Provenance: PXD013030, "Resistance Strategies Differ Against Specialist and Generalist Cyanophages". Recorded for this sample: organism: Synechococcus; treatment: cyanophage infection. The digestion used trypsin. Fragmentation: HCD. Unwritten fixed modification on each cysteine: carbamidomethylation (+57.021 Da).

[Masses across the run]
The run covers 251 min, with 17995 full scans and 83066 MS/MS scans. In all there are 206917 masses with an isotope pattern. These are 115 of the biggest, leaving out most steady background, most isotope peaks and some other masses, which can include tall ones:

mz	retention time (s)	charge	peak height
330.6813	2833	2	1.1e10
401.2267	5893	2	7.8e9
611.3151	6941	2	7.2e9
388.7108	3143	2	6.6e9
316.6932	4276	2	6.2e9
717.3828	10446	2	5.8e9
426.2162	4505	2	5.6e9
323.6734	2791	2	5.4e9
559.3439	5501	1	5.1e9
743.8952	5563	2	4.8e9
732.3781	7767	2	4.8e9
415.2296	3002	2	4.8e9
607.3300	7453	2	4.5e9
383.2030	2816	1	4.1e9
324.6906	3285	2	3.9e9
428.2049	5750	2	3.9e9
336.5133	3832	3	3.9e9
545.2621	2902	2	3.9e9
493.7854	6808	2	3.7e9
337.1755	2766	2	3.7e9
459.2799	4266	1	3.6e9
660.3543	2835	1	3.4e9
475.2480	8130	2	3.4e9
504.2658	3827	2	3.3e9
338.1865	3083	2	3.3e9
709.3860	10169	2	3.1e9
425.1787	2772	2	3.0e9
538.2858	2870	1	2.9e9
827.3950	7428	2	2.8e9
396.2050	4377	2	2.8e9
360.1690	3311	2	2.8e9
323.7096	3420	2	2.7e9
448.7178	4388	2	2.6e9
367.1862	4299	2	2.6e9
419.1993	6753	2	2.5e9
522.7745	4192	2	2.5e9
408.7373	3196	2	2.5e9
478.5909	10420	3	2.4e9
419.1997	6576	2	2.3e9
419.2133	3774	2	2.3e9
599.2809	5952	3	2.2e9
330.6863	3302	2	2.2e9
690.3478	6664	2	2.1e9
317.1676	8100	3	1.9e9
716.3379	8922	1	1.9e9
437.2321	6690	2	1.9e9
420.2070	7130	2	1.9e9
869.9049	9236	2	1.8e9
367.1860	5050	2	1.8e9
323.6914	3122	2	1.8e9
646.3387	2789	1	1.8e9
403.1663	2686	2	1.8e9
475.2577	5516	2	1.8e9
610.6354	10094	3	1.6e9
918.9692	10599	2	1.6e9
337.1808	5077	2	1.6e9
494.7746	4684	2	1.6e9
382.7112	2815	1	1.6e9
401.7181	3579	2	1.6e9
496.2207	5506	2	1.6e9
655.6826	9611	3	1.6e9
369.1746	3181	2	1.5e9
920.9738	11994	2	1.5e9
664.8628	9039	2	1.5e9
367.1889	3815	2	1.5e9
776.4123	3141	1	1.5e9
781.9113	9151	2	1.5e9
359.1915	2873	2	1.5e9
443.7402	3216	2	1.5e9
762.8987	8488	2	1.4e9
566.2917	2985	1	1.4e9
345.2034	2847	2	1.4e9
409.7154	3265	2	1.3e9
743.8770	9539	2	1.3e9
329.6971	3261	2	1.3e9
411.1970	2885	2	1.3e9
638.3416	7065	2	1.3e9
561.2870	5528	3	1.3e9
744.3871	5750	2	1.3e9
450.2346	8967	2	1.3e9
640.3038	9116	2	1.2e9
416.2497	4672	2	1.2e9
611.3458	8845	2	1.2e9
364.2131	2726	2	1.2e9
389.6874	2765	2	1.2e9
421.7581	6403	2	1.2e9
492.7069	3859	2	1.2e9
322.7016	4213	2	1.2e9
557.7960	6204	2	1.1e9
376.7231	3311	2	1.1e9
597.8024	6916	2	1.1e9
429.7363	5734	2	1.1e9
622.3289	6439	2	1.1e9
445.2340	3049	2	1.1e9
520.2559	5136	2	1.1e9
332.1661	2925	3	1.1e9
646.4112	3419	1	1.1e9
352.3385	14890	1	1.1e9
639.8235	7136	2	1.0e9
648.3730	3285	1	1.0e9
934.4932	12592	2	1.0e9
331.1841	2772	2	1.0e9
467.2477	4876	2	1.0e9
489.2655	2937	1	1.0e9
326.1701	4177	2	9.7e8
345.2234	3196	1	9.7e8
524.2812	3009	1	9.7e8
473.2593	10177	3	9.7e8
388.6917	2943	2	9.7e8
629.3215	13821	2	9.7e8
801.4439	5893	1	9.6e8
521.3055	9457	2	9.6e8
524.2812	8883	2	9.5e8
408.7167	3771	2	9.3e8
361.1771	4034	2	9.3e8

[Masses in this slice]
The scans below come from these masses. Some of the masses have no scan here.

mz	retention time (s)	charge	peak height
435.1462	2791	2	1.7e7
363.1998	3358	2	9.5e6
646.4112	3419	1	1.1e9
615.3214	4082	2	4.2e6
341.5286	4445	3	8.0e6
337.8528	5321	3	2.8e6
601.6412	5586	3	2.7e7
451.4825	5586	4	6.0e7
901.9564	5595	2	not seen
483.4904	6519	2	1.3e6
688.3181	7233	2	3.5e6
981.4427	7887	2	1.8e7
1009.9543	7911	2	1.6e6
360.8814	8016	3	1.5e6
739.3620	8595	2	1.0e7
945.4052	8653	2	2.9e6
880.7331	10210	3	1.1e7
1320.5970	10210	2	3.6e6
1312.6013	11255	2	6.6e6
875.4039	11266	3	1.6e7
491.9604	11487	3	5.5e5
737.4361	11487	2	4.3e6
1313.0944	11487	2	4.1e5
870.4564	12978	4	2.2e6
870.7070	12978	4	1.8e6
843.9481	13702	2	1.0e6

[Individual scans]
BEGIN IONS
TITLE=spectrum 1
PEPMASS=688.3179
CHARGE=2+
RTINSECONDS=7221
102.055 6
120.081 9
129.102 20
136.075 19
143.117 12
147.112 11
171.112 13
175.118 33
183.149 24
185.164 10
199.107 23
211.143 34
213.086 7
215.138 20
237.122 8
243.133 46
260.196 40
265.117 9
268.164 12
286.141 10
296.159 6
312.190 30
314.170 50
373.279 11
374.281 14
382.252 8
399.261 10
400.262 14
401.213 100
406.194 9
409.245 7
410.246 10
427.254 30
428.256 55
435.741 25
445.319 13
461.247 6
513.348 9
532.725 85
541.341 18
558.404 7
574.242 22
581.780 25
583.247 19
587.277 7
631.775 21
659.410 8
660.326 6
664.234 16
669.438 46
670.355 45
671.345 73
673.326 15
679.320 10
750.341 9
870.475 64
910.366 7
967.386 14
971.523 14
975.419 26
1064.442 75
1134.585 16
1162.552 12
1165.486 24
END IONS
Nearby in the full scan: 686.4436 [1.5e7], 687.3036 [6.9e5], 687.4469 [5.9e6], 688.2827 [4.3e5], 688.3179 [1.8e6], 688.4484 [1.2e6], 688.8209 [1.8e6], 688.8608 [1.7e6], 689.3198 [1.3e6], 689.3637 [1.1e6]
Top candidate: unidentified

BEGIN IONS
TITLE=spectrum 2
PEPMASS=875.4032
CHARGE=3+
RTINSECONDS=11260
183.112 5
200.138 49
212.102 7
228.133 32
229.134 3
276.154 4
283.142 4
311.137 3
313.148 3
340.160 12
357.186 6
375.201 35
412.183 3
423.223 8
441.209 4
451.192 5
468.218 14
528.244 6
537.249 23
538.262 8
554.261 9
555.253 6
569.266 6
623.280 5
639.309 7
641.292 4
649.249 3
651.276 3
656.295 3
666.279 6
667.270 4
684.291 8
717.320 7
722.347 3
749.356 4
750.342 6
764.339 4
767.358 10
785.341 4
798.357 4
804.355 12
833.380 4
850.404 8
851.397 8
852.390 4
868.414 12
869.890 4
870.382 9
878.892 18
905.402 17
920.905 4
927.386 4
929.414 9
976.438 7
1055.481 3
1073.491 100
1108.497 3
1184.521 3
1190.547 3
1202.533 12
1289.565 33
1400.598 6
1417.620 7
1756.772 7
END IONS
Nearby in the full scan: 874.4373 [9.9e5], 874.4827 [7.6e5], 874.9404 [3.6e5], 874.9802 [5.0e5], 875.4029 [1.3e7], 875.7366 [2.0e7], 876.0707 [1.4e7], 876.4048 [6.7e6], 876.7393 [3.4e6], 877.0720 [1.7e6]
Top candidate: NIFYTGATPNQQSEPATSYMFEK
Posterior probability: 99%
Peak assignments: 200.138 -> a2 | 212.102 -> internal-PN | 228.133 -> b2 | 276.154 -> y2 | 283.142 -> internal-FY-CO | 311.137 -> internal-FY | 313.148 -> internal-TPN | 340.160 -> internal-PNQ | 357.186 -> b3-H2O | 375.201 -> b3 | 412.183 -> internal-FYT | 423.223 -> y3 | 441.209 -> internal-TPNQ | 468.218 -> internal-PNQQ | 528.244 -> y9-H2O++ | 537.249 -> y9++ | 538.262 -> b4 | 554.261 -> y4 | 555.253 -> internal-PNQQS | 639.309 -> b5 | 651.276 -> internal-PATSYM | 684.291 -> internal-PNQQSE | 717.320 -> y5 | 749.356 -> b7-H2O | 750.342 -> b7-NH3 | 764.339 -> y13-H2O++ | 804.355 -> y6 | 850.404 -> b8-H2O | 868.414 -> b8 | 869.890 -> y15-H2O++ | 870.382 -> y15-NH3++ | 878.892 -> y15++ | 905.402 -> y7 | 920.905 -> y16-NH3++ | 929.414 -> y16++ | 976.438 -> y8 | 1055.481 -> y9-H2O | 1073.491 -> y9 | 1184.521 -> y10-H2O | 1190.547 -> b11-NH3 | 1202.533 -> y10 | 1289.565 -> y11 | 1400.598 -> y12-NH3 | 1417.620 -> y12 | 1756.772 -> y15

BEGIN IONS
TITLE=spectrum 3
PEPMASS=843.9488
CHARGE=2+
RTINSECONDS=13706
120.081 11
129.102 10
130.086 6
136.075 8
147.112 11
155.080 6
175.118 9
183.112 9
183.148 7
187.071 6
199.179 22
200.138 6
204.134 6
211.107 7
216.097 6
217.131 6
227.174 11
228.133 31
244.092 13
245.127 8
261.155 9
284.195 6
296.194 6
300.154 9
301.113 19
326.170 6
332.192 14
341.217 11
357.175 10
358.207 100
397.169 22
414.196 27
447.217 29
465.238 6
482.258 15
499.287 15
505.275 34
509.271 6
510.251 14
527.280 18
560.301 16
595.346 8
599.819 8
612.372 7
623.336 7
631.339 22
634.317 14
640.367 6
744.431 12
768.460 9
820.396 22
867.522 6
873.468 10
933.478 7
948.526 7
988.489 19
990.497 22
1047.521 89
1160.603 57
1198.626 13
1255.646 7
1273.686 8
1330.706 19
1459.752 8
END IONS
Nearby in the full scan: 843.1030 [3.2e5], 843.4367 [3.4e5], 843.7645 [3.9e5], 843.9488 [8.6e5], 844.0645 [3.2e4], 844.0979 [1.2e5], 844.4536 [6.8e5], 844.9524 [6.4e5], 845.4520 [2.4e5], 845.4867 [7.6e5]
Top candidate: LNEGLLGGLWEFPGGK
Posterior probability: 98%
Peak assignments: 120.081 -> F immonium | 129.102 -> y1-H2O | 130.086 -> y1-NH3 | 147.112 -> y1 | 155.080 -> internal-PG | 187.071 -> internal-EG | 199.179 -> internal-LL-CO | 200.138 -> a2 | 204.134 -> y2 | 211.107 -> b2-NH3 | 216.097 -> internal-NE-CO | 217.131 -> internal-FP-CO | 227.174 -> internal-LL | 228.133 -> b2 | 244.092 -> internal-NE | 245.127 -> internal-FP | 261.155 -> y3 | 284.195 -> internal-GLL | 300.154 -> internal-EGL | 301.113 -> internal-NEG | 341.217 -> internal-GLLG | 357.175 -> b3 | 358.207 -> y4 | 397.169 -> b4-NH3 | 414.196 -> b4 | 499.287 -> a5 | 505.275 -> y5 | 509.271 -> b5-H2O | 510.251 -> b5-NH3 | 527.280 -> b5 | 612.372 -> a6 | 623.336 -> b6-NH3 | 634.317 -> y6 | 640.367 -> b6 | 820.396 -> y7 | 933.478 -> y8 | 990.497 -> y9 | 1047.521 -> y10 | 1160.603 -> y11 | 1273.686 -> y12 | 1330.706 -> y13 | 1459.752 -> y14

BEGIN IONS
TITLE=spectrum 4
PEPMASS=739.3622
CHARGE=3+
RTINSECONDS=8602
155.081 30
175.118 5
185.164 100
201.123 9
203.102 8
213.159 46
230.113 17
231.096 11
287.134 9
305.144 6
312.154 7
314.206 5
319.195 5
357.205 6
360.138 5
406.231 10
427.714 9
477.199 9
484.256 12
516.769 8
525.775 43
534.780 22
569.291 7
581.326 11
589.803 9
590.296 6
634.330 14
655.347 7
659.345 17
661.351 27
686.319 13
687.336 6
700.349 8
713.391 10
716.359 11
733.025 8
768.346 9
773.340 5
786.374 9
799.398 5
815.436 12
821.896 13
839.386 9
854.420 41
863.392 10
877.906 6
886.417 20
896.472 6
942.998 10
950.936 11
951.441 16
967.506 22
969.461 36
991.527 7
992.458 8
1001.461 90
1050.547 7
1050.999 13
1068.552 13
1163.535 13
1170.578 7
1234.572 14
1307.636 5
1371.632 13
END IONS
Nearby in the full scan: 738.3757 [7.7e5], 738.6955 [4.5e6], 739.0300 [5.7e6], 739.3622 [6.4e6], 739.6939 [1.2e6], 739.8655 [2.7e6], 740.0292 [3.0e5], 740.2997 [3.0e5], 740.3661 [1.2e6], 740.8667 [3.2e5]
Top candidate: IVTEEASLHASNVM[+15.9949]FYSTAK with an M+2 precursor
Posterior probability: 99%
Peak assignments: 185.164 -> a2 | 201.123 -> y2-NH3 | 203.102 -> internal-TE-CO | 213.159 -> b2 | 231.096 -> internal-TE | 314.206 -> b3 | 319.195 -> y3 | 360.138 -> internal-TEE | 406.231 -> y4 | 569.291 -> y5 | 686.319 -> y12++ | 716.359 -> y6 | 733.025 -> parent-NH3+++ | 786.374 -> y14++ | 799.398 -> y7-CH4SO | 821.896 -> y15++ | 854.420 -> y16-CH4SO++ | 863.392 -> y7 | 877.906 -> y16-NH3++ | 886.417 -> y16++ | 950.936 -> y17++ | 951.441 -> y17++ iso1 | 969.461 -> y18-CH4SO++ | 992.458 -> y18-H2O++ | 1001.461 -> y18++ | 1050.999 -> y19++ | 1163.535 -> y10 | 1170.578 -> y11-CH4SO | 1234.572 -> y11 | 1307.636 -> y12-CH4SO | 1371.632 -> y12

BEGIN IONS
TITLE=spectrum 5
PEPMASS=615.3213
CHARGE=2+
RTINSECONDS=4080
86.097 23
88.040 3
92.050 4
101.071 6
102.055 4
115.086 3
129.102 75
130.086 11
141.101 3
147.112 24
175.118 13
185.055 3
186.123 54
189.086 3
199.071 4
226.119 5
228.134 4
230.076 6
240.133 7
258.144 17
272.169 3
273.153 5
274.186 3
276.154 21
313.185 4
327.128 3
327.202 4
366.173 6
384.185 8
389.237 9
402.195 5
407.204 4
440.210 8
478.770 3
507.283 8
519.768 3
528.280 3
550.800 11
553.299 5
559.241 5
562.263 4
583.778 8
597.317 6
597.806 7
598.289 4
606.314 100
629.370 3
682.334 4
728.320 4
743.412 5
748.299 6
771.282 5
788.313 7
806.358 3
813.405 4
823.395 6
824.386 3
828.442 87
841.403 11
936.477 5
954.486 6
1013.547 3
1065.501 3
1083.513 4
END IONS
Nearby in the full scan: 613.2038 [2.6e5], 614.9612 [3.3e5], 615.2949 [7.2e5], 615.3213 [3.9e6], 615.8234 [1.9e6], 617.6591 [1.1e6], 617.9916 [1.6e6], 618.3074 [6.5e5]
Top candidate: unassigned

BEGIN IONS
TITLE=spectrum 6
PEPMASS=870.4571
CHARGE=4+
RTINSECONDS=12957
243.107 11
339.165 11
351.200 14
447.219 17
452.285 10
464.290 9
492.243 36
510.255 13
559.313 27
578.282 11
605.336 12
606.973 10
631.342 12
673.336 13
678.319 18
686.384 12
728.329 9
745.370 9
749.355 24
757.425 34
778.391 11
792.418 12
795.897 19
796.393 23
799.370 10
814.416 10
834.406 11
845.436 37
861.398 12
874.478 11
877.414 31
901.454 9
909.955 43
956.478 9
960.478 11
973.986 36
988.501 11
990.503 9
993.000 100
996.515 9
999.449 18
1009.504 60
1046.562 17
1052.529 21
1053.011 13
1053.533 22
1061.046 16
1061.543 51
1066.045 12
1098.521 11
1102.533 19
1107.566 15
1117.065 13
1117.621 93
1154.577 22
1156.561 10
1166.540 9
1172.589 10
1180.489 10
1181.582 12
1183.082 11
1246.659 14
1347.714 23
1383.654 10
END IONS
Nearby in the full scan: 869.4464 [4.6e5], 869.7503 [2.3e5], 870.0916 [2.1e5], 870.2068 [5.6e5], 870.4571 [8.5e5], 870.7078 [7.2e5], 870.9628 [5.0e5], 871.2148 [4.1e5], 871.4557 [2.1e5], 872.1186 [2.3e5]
Top candidate: VILAESQGHHVQFSGVEQALTEPDTNLLLFGK with an M+1 precursor
Posterior probability: 90%
Peak assignments: 351.200 -> y3 | 559.313 -> y10++ | 606.973 -> b17+++ | 673.336 -> b19+++ | 795.897 -> b15++ | 796.393 -> b15++ iso1 | 845.436 -> b16++ | 909.955 -> b17++ | 973.986 -> b18++ | 1009.504 -> b19++ | 1066.045 -> b20++ | 1107.566 -> b21-H2O++ | 1117.621 -> y10 | 1246.659 -> y11 | 1347.714 -> y12

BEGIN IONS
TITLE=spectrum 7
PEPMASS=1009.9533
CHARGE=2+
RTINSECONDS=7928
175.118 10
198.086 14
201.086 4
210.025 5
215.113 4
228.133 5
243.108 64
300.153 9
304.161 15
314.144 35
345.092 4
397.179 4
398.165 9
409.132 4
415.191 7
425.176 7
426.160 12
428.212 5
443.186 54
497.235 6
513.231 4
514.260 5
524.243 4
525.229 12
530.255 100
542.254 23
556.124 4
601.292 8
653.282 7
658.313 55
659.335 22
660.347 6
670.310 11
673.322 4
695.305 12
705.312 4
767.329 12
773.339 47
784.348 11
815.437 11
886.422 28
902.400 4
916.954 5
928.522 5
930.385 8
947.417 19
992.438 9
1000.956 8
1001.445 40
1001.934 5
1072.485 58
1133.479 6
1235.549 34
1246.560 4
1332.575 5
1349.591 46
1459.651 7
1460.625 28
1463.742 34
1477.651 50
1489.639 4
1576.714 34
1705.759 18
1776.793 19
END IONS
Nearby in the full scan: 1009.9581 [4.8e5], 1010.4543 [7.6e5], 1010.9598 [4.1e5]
Top candidate: no reliable match

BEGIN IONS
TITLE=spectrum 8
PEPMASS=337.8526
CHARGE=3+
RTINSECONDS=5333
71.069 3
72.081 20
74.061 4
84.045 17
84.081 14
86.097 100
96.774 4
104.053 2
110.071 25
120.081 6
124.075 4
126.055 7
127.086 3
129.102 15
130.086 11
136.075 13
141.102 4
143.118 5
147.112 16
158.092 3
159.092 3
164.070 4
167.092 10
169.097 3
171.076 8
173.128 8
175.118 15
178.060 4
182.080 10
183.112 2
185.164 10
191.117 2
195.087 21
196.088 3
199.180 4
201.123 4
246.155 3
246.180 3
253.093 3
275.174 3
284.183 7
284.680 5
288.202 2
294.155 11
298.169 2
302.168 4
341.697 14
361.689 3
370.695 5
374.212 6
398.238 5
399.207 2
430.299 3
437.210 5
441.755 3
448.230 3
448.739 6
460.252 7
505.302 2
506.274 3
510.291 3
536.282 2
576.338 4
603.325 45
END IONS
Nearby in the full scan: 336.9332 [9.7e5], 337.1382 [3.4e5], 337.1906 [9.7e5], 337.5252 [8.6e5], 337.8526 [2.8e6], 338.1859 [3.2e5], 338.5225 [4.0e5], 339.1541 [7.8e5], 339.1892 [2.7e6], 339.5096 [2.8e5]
Top candidate: SLAPHPHPR
Posterior probability: 60%
Also possible: SLAHPPHPR, 10%
Two adjacent residues could be the other way round.
Peak assignments (best match): 86.097 -> L/I immonium | 110.071 -> H immonium | 158.092 -> y1-NH3 | 173.128 -> a2 | 175.118 -> y1 | 183.112 -> b2-H2O | 201.123 -> b2 | 302.168 -> b6++ | 361.689 -> b7-H2O++ | 370.695 -> b7++ | 506.274 -> b5 | 603.325 -> b6

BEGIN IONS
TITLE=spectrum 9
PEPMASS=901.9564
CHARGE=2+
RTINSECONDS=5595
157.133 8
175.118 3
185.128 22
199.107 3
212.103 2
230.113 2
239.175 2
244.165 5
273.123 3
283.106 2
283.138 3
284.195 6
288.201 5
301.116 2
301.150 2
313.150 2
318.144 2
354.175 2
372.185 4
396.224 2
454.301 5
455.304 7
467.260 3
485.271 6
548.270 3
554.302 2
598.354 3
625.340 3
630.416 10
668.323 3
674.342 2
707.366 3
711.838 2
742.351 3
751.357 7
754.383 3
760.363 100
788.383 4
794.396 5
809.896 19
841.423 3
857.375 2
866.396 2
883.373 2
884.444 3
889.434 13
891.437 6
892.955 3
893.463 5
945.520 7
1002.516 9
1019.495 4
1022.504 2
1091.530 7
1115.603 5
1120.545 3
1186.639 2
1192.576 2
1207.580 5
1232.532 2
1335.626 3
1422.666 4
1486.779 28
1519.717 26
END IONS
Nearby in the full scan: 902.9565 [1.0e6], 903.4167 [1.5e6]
Top candidate: AIVPSGASTGAHEAHELR
Posterior probability: 99%
Peak assignments: 157.133 -> a2 | 175.118 -> y1 | 185.128 -> b2 | 212.103 -> internal-TGA-H2O | 230.113 -> internal-TGA | 284.195 -> b3 | 288.201 -> y2 | 313.150 -> internal-PSGA | 554.302 -> y4 | 625.340 -> y5 | 668.323 -> y13++ | 711.838 -> y14++ | 751.357 -> y15-H2O++ | 754.383 -> y6 | 760.363 -> y15++ | 809.896 -> y16++ | 891.437 -> y7 | 892.955 -> parent-H2O++ | 893.463 -> parent-H2O++ iso1 | 1019.495 -> y9 | 1120.545 -> y10 | 1207.580 -> y11 | 1335.626 -> y13 | 1422.666 -> y14 | 1519.717 -> y15

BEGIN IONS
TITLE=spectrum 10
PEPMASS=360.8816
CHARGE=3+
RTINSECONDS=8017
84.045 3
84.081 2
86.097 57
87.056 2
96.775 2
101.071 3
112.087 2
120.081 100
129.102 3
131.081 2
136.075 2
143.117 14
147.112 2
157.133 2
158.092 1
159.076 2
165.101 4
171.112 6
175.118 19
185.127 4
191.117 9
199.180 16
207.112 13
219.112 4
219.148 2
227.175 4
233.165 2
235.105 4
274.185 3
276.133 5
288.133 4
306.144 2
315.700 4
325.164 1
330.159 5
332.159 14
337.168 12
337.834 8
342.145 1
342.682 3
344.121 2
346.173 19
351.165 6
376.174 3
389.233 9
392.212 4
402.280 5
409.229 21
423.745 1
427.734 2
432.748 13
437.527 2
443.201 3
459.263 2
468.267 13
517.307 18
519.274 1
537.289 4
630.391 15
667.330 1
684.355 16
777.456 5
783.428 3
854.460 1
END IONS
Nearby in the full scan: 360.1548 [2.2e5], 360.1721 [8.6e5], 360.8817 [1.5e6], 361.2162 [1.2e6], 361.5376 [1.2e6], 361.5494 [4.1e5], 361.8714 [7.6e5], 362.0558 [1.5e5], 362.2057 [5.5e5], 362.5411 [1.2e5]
Top candidate: LLAVFQPHR
Posterior probability: 90%
Peak assignments: 84.045 -> Q-NH3 immonium | 86.097 -> L/I immonium | 101.071 -> Q immonium | 112.087 -> R-NH3 immonium | 120.081 -> F immonium | 143.117 -> internal-AV-CO | 157.133 -> internal-LA-CO | 158.092 -> y1-NH3 | 171.112 -> internal-AV | 175.118 -> y1 | 185.127 -> internal-LA | 199.180 -> a2 | 227.175 -> b2 | 276.133 -> internal-FQ | 342.682 -> y5++ | 392.212 -> y6++ | 409.229 -> y3 | 427.734 -> y7++ | 519.274 -> y4-H2O | 537.289 -> y4 | 667.330 -> y5-NH3 | 684.355 -> y5 | 783.428 -> y6 | 854.460 -> y7
Probably mixed in: FASFIDKVR, 3+, precursor 361.54. Ions: 219.112 -> b2 | 274.185 -> y2 | 306.144 -> b3 | 402.280 -> y3 | 517.307 -> y4 | 630.391 -> y5 | 777.456 -> y6

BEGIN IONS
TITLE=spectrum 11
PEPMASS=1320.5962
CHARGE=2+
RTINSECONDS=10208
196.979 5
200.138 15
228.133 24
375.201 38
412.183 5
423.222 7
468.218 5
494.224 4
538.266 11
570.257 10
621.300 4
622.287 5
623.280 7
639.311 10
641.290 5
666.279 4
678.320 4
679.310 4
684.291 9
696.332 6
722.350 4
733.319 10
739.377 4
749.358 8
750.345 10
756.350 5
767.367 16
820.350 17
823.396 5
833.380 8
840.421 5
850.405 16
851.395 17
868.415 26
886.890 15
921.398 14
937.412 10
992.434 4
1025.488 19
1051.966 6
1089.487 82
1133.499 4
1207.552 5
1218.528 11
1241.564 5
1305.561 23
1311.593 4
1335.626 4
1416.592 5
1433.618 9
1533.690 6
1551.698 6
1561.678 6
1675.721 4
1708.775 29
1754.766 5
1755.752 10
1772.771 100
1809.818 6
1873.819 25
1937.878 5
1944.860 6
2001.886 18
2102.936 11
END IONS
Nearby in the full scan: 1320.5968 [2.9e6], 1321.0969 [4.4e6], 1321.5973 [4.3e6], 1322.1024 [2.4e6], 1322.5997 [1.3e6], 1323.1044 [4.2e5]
Against scan 2, the neutral mass is about 15.99 Da heavier. The peaks in common include that scan's b2, b3, b4, b5, b8 and y3. Moved by the same mass: scan 2's y4 to 570.257, y5 to 733.319, y6 to 820.350, y7 to 921.398, y8 to 992.434.
Top candidate: NIFYTGATPNQQSEPATSYM[+15.9949]FEK
Posterior probability: 99%
Peak assignments: 200.138 -> a2 | 228.133 -> b2 | 375.201 -> b3 | 412.183 -> internal-FYT | 423.222 -> y3 | 468.218 -> internal-PNQQ | 538.266 -> b4 | 570.257 -> y4 | 621.300 -> b5-H2O | 622.287 -> b5-NH3 | 639.311 -> b5 | 678.320 -> b6-H2O | 679.310 -> b6-NH3 | 684.291 -> internal-PNQQSE | 696.332 -> b6 | 733.319 -> y5 | 739.377 -> a7 | 749.358 -> b7-H2O | 750.345 -> b7-NH3 | 756.350 -> y6-CH4SO | 767.367 -> b7 | 820.350 -> y6 | 840.421 -> a8 | 850.405 -> b8-H2O | 851.395 -> b8-NH3 | 868.415 -> b8 | 886.890 -> y15++ | 921.398 -> y7 | 937.412 -> y16++ | 992.434 -> y8 | 1025.488 -> y9-CH4SO | 1051.966 -> y19++ | 1089.487 -> y9 | 1133.499 -> y20++ | 1218.528 -> y10 | 1241.564 -> y11-CH4SO | 1305.561 -> y11 | 1311.593 -> parent-H2O++ | 1335.626 -> b12 | 1416.592 -> y12-NH3 | 1433.618 -> y12 | 1533.690 -> b14-H2O | 1551.698 -> b14 | 1561.678 -> y13 | 1675.721 -> y14 | 1708.775 -> y15-CH4SO | 1754.766 -> y15-H2O | 1755.752 -> y15-NH3 | 1772.771 -> y15 | 1809.818 -> y16-CH4SO | 1873.819 -> y16 | 1937.878 -> y18-CH4SO | 1944.860 -> y17 | 2001.886 -> y18 | 2102.936 -> y19

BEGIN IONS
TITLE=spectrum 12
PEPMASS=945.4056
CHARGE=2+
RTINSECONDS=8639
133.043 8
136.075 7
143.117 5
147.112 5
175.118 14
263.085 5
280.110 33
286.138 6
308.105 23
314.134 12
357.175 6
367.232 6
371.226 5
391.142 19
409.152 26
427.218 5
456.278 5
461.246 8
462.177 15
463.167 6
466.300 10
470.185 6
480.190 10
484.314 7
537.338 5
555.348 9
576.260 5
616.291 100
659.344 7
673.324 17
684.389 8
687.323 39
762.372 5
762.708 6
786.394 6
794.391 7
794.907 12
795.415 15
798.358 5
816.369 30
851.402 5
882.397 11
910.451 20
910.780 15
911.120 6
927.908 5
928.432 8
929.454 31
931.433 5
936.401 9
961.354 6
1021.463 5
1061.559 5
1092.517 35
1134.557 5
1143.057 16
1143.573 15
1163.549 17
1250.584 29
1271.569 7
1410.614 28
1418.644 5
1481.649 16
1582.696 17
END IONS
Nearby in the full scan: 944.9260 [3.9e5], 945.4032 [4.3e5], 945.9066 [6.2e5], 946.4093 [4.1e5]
Top candidate: CFTACSAYIEAPGDEAK
Posterior probability: 99%
Peak assignments: 133.043 -> a1 | 136.075 -> Y immonium | 147.112 -> y1 | 280.110 -> a2 | 308.105 -> b2 | 391.142 -> b3-H2O | 409.152 -> b3 | 462.177 -> b4-H2O | 470.185 -> internal-PGDEA | 480.190 -> b4 | 616.291 -> y6 | 687.323 -> y7 | 798.358 -> y8-H2O | 816.369 -> y8 | 929.454 -> y9 | 936.401 -> parent-H2O++ | 961.354 -> b8 | 1092.517 -> y10 | 1163.549 -> y11 | 1250.584 -> y12 | 1410.614 -> y13 | 1481.649 -> y14 | 1582.696 -> y15

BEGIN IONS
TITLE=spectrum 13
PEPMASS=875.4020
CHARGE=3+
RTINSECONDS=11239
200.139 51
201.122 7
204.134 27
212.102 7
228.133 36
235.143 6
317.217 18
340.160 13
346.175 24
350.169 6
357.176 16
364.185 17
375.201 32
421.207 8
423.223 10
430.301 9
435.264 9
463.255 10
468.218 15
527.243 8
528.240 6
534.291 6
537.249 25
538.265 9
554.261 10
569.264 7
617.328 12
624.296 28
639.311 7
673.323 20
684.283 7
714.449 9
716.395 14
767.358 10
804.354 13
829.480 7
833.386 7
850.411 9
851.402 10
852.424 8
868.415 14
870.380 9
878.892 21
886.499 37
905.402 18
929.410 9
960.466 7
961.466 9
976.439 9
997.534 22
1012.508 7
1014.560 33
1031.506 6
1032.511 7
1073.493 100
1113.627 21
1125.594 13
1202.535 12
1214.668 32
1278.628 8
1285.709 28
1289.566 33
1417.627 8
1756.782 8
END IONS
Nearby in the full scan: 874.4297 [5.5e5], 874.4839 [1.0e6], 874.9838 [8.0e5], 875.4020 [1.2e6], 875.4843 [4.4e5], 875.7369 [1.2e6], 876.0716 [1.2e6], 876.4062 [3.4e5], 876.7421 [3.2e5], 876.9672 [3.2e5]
The same precursor as scan 2 and at about the same time. The peaks in common include that scan's y9, y9++, y10, y11, y12, y15, y15++ and y16++.
Top candidate: NIFYTGATPNQQSEPATSYMFEK
Posterior probability: 99%
Peak assignments: 200.139 -> a2 | 212.102 -> internal-PN | 228.133 -> b2 | 340.160 -> internal-PNQ | 357.176 -> internal-PATS | 375.201 -> b3 | 423.223 -> y3 | 468.218 -> internal-PNQQ | 528.240 -> y9-H2O++ | 537.249 -> y9++ | 538.265 -> b4 | 554.261 -> y4 | 639.311 -> b5 | 804.354 -> y6 | 850.411 -> b8-H2O | 868.415 -> b8 | 870.380 -> y15-NH3++ | 878.892 -> y15++ | 905.402 -> y7 | 929.410 -> y16++ | 976.439 -> y8 | 1073.493 -> y9 | 1202.535 -> y10 | 1289.566 -> y11 | 1417.627 -> y12 | 1756.782 -> y15

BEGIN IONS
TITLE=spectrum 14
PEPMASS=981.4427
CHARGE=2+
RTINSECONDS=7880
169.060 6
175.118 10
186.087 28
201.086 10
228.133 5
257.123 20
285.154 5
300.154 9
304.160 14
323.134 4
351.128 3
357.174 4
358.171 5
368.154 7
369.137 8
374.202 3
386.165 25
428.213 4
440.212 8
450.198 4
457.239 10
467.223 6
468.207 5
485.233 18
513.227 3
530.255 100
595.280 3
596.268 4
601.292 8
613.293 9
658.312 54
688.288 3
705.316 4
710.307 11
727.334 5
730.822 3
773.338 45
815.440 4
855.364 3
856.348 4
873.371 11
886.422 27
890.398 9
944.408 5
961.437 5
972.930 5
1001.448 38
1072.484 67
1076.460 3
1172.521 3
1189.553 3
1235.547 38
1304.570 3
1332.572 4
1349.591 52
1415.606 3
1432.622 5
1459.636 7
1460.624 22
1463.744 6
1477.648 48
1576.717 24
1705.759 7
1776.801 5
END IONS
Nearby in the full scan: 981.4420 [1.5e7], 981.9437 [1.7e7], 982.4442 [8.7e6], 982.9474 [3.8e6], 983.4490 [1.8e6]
Top candidate: GQAEVQNYADIDGAPEER
Posterior probability: 99%
Peak assignments: 169.060 -> b2-NH3 | 175.118 -> y1 | 186.087 -> b2 | 201.086 -> internal-AE | 228.133 -> internal-VQ | 257.123 -> b3 | 300.154 -> internal-AEV | 304.160 -> y2 | 357.174 -> internal-EVQ | 358.171 -> a4 | 368.154 -> b4-H2O | 369.137 -> b4-NH3 | 386.165 -> b4 | 428.213 -> internal-QAEV | 457.239 -> a5 | 467.223 -> b5-H2O | 468.207 -> b5-NH3 | 485.233 -> b5 | 513.227 -> y4-NH3 | 530.255 -> y4 | 595.280 -> b6-H2O | 596.268 -> b6-NH3 | 601.292 -> y5 | 613.293 -> b6 | 658.312 -> y6 | 710.307 -> b7-NH3 | 727.334 -> b7 | 730.822 -> y13-NH3++ | 773.338 -> y7 | 873.371 -> b8-NH3 | 886.422 -> y8 | 890.398 -> b8 | 944.408 -> b9-NH3 | 961.437 -> b9 | 972.930 -> parent-NH3++ | 1001.448 -> y9 | 1072.484 -> y10 | 1076.460 -> b10 | 1172.521 -> b11-NH3 | 1189.553 -> b11 | 1235.547 -> y11 | 1304.570 -> b12 | 1332.572 -> y12-NH3 | 1349.591 -> y12 | 1415.606 -> b14-NH3 | 1432.622 -> b14 | 1459.636 -> y13-H2O | 1460.624 -> y13-NH3 | 1477.648 -> y13 | 1576.717 -> y14 | 1705.759 -> y15 | 1776.801 -> y16

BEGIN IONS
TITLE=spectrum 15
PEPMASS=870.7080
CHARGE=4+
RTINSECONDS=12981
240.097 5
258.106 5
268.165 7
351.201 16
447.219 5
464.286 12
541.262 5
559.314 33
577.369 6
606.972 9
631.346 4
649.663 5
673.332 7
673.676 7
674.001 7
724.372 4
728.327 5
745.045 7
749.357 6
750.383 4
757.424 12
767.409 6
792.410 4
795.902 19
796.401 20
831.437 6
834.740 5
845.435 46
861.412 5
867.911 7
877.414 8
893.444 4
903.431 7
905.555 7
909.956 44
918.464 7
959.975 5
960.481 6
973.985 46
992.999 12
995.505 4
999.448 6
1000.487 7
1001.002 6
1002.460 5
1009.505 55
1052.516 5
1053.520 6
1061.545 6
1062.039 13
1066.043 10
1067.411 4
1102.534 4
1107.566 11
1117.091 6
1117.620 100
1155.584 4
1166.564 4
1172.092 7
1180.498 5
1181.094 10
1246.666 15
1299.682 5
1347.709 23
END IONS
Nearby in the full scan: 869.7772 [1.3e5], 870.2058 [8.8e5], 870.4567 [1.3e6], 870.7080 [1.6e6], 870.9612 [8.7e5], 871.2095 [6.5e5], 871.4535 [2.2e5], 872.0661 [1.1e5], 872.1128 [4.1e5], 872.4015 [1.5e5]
Top candidate: VILAESQGHHVQFSGVEQALTEPDTNLLLFGK with an M+2 precursor
Posterior probability: 90%
Peak assignments: 240.097 -> internal-EQ-H2O | 258.106 -> internal-EQ | 351.201 -> y3 | 464.286 -> y4 | 541.262 -> internal-PDTNL | 559.314 -> y10++ | 577.369 -> y5 | 606.972 -> b17+++ | 649.663 -> b18+++ | 673.332 -> b19+++ | 795.902 -> b15++ | 796.401 -> b15++ iso1 | 845.435 -> b16++ | 909.956 -> b17++ | 918.464 -> b9-NH3 | 973.985 -> b18++ | 1001.002 -> b19-NH3++ | 1009.505 -> b19++ | 1066.043 -> b20++ | 1107.566 -> b21-H2O++ | 1117.620 -> y10 | 1172.092 -> b22-H2O++ | 1181.094 -> b22++ | 1246.666 -> y11 | 1299.682 -> b12 | 1347.709 -> y12

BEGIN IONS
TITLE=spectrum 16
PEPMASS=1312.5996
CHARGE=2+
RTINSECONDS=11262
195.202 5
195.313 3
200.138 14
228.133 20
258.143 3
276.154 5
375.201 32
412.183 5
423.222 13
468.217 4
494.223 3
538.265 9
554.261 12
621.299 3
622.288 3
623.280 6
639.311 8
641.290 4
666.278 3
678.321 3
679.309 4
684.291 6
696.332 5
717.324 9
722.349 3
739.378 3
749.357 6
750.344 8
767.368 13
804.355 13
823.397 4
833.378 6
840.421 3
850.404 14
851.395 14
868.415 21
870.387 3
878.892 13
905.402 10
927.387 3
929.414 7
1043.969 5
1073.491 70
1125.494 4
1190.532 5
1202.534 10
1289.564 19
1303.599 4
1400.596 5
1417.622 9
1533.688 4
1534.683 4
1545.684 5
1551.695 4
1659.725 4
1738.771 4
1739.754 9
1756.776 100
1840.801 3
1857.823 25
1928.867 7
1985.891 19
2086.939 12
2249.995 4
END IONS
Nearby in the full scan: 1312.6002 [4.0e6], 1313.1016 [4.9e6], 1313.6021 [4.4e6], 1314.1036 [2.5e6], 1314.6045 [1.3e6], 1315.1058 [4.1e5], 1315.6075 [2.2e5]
Same neutral mass as scan 13, in a different charge state and at about the same time. The peaks in common include scan 13's y7, y9, y10, y11, y12, y15, y15++ and y16++.
Top candidate: NIFYTGATPNQQSEPATSYMFEK
Posterior probability: 99%
Peak assignments: 200.138 -> a2 | 228.133 -> b2 | 258.143 -> y2-H2O | 276.154 -> y2 | 375.201 -> b3 | 412.183 -> internal-FYT | 423.222 -> y3 | 468.217 -> internal-PNQQ | 538.265 -> b4 | 554.261 -> y4 | 621.299 -> b5-H2O | 622.288 -> b5-NH3 | 639.311 -> b5 | 678.321 -> b6-H2O | 679.309 -> b6-NH3 | 684.291 -> internal-PNQQSE | 696.332 -> b6 | 717.324 -> y5 | 739.378 -> a7 | 749.357 -> b7-H2O | 750.344 -> b7-NH3 | 767.368 -> b7 | 804.355 -> y6 | 840.421 -> a8 | 850.404 -> b8-H2O | 851.395 -> b8-NH3 | 868.415 -> b8 | 878.892 -> y15++ | 905.402 -> y7 | 929.414 -> y16++ | 1043.969 -> y19++ | 1073.491 -> y9 | 1125.494 -> y20++ | 1190.532 -> b11-NH3 | 1202.534 -> y10 | 1289.564 -> y11 | 1303.599 -> parent-H2O++ | 1400.596 -> y12-NH3 | 1417.622 -> y12 | 1533.688 -> b14-H2O | 1534.683 -> b14-NH3 | 1545.684 -> y13 | 1551.695 -> b14 | 1659.725 -> y14 | 1738.771 -> y15-H2O | 1739.754 -> y15-NH3 | 1756.776 -> y15 | 1840.801 -> y16-NH3 | 1857.823 -> y16 | 1928.867 -> y17 | 1985.891 -> y18 | 2086.939 -> y19 | 2249.995 -> y20

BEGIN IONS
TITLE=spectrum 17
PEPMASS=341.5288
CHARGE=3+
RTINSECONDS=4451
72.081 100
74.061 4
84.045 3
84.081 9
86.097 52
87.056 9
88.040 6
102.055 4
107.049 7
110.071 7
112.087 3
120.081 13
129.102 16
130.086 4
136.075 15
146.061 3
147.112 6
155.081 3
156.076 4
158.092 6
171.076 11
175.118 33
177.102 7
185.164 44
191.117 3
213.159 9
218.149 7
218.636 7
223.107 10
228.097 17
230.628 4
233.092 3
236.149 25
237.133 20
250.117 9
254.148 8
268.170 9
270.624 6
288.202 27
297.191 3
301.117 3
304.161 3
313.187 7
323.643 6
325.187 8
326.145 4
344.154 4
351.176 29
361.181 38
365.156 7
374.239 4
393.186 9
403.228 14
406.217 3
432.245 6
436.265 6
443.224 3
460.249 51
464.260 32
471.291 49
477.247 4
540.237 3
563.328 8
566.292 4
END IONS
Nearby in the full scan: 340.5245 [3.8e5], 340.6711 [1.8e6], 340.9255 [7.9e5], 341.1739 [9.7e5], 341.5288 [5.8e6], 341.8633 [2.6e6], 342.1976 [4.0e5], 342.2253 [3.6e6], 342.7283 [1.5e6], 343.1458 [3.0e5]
Top candidate: VHNLVVGER
Posterior probability: 99%
Peak assignments: 72.081 -> V immonium | 84.045 -> E-H2O immonium | 86.097 -> L/I immonium | 87.056 -> N immonium | 102.055 -> E immonium | 110.071 -> H immonium | 112.087 -> R-NH3 immonium | 158.092 -> y1-NH3 | 175.118 -> y1 | 185.164 -> internal-LV-CO | 213.159 -> internal-LV | 230.628 -> y4++ | 237.133 -> b2 | 304.161 -> y2 | 344.154 -> y3-NH3 | 351.176 -> b3 | 361.181 -> y3 | 436.265 -> a4 | 443.224 -> y4-NH3 | 460.249 -> y4 | 464.260 -> b4 | 563.328 -> b5

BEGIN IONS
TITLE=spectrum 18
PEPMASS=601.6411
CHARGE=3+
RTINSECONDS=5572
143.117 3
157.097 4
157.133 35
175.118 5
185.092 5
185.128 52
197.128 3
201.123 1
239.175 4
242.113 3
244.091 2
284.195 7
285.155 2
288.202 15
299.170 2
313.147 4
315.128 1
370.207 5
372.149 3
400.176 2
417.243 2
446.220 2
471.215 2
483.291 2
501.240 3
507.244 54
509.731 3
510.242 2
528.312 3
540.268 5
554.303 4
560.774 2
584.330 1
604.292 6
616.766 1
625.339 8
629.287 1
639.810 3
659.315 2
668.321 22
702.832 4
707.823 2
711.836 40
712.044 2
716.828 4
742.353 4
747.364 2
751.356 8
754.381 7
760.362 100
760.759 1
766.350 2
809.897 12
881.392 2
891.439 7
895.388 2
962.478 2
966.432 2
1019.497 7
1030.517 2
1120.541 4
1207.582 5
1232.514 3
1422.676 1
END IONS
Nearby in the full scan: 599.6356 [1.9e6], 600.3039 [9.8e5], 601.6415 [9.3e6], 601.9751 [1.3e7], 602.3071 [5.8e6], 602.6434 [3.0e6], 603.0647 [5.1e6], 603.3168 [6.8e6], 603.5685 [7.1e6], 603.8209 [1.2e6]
Same neutral mass as scan 9, in a different charge state and at about the same time. Shared peaks include that scan's y9, y10, y11, y13++, y14, y14++, y15++ and y16++.
Top candidate: AIVPSGASTGAHEAHELR
Posterior probability: 99%
Peak assignments: 157.097 -> internal-PS-CO | 157.133 -> a2 | 175.118 -> y1 | 185.092 -> internal-PS | 185.128 -> b2 | 197.128 -> internal-VP | 242.113 -> internal-PSG | 284.195 -> b3 | 288.202 -> y2 | 313.147 -> internal-PSGA | 417.243 -> y3 | 446.220 -> y7++ | 507.244 -> y15+++ | 540.268 -> y16+++ | 554.303 -> y4 | 560.774 -> y10++ | 604.292 -> y11++ | 625.339 -> y5 | 639.810 -> y12++ | 659.315 -> y13-H2O++ | 668.321 -> y13++ | 702.832 -> y14-H2O++ | 711.836 -> y14++ | 751.356 -> y15-H2O++ | 754.381 -> y6 | 760.362 -> y15++ | 809.897 -> y16++ | 891.439 -> y7 | 962.478 -> y8 | 1019.497 -> y9 | 1120.541 -> y10 | 1207.582 -> y11 | 1422.676 -> y14

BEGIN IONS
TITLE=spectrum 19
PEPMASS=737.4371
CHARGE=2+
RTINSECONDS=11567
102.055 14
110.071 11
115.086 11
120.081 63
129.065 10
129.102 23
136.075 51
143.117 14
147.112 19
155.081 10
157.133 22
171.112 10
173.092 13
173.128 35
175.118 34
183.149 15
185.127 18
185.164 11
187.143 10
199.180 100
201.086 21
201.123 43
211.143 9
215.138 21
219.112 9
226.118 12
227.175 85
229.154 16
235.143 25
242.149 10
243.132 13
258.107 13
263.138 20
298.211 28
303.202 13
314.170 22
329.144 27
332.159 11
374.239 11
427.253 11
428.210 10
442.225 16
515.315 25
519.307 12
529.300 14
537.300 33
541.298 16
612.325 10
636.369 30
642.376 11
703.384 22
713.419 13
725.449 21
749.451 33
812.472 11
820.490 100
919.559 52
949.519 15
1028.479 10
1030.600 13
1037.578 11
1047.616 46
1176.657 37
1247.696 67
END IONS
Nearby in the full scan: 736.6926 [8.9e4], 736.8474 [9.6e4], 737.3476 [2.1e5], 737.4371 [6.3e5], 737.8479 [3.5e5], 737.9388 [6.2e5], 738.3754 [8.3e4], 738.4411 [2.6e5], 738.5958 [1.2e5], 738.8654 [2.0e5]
Top candidate: ILAEQVAIVYAGVK
Posterior probability: 99%
Peak assignments: 102.055 -> E immonium | 129.065 -> internal-AG | 129.102 -> y1-H2O | 136.075 -> Y immonium | 143.117 -> internal-VA-CO | 147.112 -> y1 | 157.133 -> internal-LA-CO | 171.112 -> internal-VA | 173.092 -> internal-AE-CO | 185.127 -> internal-LA | 199.180 -> a2 | 201.086 -> internal-AE | 227.175 -> b2 | 229.154 -> y2-NH3 | 235.143 -> internal-VY-CO | 258.107 -> internal-EQ | 263.138 -> internal-VY | 298.211 -> b3 | 303.202 -> y3 | 314.170 -> internal-LAE | 329.144 -> internal-AEQ | 374.239 -> y4 | 427.253 -> b4 | 428.210 -> internal-AEQV | 442.225 -> internal-LAEQ | 537.300 -> y5 | 636.369 -> y6 | 749.451 -> y7 | 820.490 -> y8 | 919.559 -> y9 | 1047.616 -> y10 | 1176.657 -> y11 | 1247.696 -> y12

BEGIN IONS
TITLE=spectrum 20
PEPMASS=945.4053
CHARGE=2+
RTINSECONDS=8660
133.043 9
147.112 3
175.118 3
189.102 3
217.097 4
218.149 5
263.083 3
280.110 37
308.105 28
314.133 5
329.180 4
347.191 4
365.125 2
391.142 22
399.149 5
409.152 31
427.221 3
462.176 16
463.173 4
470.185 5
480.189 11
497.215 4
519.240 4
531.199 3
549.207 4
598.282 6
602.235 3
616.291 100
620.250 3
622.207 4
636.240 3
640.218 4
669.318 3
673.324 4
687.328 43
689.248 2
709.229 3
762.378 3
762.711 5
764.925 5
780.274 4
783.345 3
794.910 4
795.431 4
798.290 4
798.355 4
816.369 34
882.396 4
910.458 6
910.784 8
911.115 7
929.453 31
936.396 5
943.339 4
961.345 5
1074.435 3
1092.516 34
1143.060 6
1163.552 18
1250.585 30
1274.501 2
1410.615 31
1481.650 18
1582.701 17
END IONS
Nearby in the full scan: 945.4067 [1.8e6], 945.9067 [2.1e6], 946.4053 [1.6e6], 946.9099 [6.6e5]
The same precursor as scan 12 and at about the same time. Recurring here: that scan's y8, y9, y10, y11, y12, y13, y14 and y15.
Top candidate: CFTACSAYIEAPGDEAK
Posterior probability: 99%
Peak assignments: 133.043 -> a1 | 147.112 -> y1 | 218.149 -> y2 | 280.110 -> a2 | 308.105 -> b2 | 329.180 -> y3-H2O | 347.191 -> y3 | 391.142 -> b3-H2O | 399.149 -> internal-PGDE | 409.152 -> b3 | 462.176 -> b4-H2O | 470.185 -> internal-PGDEA | 480.189 -> b4 | 519.240 -> y5 | 598.282 -> y6-H2O | 616.291 -> y6 | 622.207 -> b5-H2O | 640.218 -> b5 | 669.318 -> y7-H2O | 687.328 -> y7 | 780.274 -> b7-H2O | 783.345 -> y15-NH3++ | 798.290 -> b7 | 798.355 -> y8-H2O | 816.369 -> y8 | 929.453 -> y9 | 936.396 -> parent-H2O++ | 943.339 -> b8-H2O | 961.345 -> b8 | 1074.435 -> b9 | 1092.516 -> y10 | 1163.552 -> y11 | 1250.585 -> y12 | 1274.501 -> b11 | 1410.615 -> y13 | 1481.650 -> y14 | 1582.701 -> y15

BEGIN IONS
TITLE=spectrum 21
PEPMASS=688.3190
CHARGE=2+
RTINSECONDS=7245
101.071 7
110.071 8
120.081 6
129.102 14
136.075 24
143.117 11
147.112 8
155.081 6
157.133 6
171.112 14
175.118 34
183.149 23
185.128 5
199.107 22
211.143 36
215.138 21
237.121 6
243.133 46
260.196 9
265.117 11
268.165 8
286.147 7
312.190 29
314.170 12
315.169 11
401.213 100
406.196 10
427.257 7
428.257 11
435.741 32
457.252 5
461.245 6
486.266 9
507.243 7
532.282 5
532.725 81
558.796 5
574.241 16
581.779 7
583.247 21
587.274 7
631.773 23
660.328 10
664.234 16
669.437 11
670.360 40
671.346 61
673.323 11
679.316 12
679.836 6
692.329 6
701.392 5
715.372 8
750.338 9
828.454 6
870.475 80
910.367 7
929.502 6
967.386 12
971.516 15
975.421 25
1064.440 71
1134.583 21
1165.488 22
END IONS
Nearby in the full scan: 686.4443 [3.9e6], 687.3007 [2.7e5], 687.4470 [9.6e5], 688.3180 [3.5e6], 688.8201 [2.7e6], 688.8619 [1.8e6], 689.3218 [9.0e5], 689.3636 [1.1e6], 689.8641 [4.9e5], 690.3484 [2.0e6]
Top candidate: no peptide assigned

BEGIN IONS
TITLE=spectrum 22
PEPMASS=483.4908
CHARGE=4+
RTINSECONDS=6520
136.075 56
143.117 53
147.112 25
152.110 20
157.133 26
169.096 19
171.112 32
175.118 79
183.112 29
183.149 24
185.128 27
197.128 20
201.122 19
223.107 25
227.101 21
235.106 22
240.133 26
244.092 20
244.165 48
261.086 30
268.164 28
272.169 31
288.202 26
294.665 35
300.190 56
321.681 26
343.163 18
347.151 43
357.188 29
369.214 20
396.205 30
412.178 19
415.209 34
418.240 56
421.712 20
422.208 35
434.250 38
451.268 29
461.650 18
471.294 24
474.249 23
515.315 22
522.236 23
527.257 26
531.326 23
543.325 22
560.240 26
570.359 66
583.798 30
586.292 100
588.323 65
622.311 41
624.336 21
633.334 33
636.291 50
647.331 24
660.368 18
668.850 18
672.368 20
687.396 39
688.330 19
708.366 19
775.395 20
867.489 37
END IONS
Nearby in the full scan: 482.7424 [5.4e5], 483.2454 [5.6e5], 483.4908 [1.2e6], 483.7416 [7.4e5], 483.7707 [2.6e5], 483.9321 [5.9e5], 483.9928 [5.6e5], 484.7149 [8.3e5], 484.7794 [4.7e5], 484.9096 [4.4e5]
Top candidate: M[+15.9949]E[-18.0106]ITSKPEEIDEIDRK
Posterior probability: 35%
Also possible: M[+15.9949]EIT[-18.0106]SKPEEIDEIDRK, 25%; M[+15.9949]EITS[-18.0106]KPEEIDEIDRK, 20%
Too few site-determining ions to place the modification firmly.
Peak assignments (best match): 147.112 -> y1 | 152.110 -> y2++ | 321.681 -> y5-H2O++ | 415.209 -> y10+++ | 418.240 -> y3 | 522.236 -> b9++ | 531.326 -> y4 | 560.240 -> b5 | 622.311 -> y10++ | 624.336 -> b6-CH4SO | 636.291 -> b11++ | 660.368 -> y5 | 688.330 -> b6 | 775.395 -> y6

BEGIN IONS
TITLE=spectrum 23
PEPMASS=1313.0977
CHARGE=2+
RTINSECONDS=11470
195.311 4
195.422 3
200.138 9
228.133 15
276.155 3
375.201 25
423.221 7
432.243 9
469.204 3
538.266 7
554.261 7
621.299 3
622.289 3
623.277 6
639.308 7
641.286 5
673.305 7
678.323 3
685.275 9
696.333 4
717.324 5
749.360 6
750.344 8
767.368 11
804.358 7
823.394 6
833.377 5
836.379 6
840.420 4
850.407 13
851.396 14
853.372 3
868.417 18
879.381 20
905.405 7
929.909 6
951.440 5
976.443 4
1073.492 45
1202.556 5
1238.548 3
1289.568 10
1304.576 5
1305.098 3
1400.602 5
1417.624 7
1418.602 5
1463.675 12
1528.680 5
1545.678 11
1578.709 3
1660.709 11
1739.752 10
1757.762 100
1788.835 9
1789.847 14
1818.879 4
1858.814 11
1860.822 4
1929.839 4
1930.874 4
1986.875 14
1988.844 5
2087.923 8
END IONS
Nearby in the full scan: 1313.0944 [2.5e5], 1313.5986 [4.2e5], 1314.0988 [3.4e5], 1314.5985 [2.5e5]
Against scan 2, this peptide measures about 0.99 Da heavier. The peaks in common include scan 2's y4, y5, y6, y7, y8, y9, y11 and y12. Shifted by that mass, divided by the ion's charge: scan 2's y15 to 1757.762, y15++ to 879.381, y16++ to 929.909.
Top candidate: NIFYTGATPN[+0.9840]QQSEPATSYMFEK
Posterior probability: 95%
Peak assignments: 200.138 -> a2 | 228.133 -> b2 | 276.155 -> y2 | 375.201 -> b3 | 423.221 -> y3 | 469.204 -> internal-FYTG | 538.266 -> b4 | 554.261 -> y4 | 621.299 -> b5-H2O | 622.289 -> b5-NH3 | 639.308 -> b5 | 678.323 -> b6-H2O | 685.275 -> internal-PN[+0.9840]QQSE | 696.333 -> b6 | 717.324 -> y5 | 749.360 -> b7-H2O | 750.344 -> b7-NH3 | 767.368 -> b7 | 804.358 -> y6 | 840.420 -> a8 | 850.407 -> b8-H2O | 851.396 -> b8-NH3 | 868.417 -> b8 | 879.381 -> y15++ | 905.405 -> y7 | 929.909 -> y16++ | 976.443 -> y8 | 1073.492 -> y9 | 1289.568 -> y11 | 1304.576 -> parent-NH3++ | 1400.602 -> y12-NH3 | 1417.624 -> y12 | 1545.678 -> y13 | 1660.709 -> y14 | 1739.752 -> y15-H2O | 1757.762 -> y15 | 1858.814 -> y16 | 1929.839 -> y17 | 1986.875 -> y18 | 2087.923 -> y19

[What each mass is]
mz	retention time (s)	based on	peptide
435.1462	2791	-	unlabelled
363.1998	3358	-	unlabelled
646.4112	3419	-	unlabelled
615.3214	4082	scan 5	unlabelled
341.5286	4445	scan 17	VHNLVVGER
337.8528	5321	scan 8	SLAPHPHPR (uncertain)
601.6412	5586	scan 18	AIVPSGASTGAHEAHELR
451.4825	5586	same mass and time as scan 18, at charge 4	AIVPSGASTGAHEAHELR
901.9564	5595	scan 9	AIVPSGASTGAHEAHELR
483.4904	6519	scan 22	M[+15.9949]E[-18.0106]ITSKPEEIDEIDRK (only a guess)
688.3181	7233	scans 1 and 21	unlabelled
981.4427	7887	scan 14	GQAEVQNYADIDGAPEER
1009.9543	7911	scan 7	unlabelled
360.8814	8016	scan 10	LLAVFQPHR
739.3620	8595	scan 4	IVTEEASLHASNVM[+15.9949]FYSTAK with an M+2 precursor
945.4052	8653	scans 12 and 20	CFTACSAYIEAPGDEAK
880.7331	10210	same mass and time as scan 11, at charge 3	NIFYTGATPNQQSEPATSYM[+15.9949]FEK
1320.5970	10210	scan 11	NIFYTGATPNQQSEPATSYM[+15.9949]FEK
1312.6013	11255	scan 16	NIFYTGATPNQQSEPATSYMFEK
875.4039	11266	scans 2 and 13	NIFYTGATPNQQSEPATSYMFEK
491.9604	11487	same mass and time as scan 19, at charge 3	ILAEQVAIVYAGVK
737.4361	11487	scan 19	ILAEQVAIVYAGVK
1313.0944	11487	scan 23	NIFYTGATPN[+0.9840]QQSEPATSYMFEK
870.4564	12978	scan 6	VILAESQGHHVQFSGVEQALTEPDTNLLLFGK with an M+1 precursor
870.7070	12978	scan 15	VILAESQGHHVQFSGVEQALTEPDTNLLLFGK with an M+2 precursor
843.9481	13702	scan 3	LNEGLLGGLWEFPGGK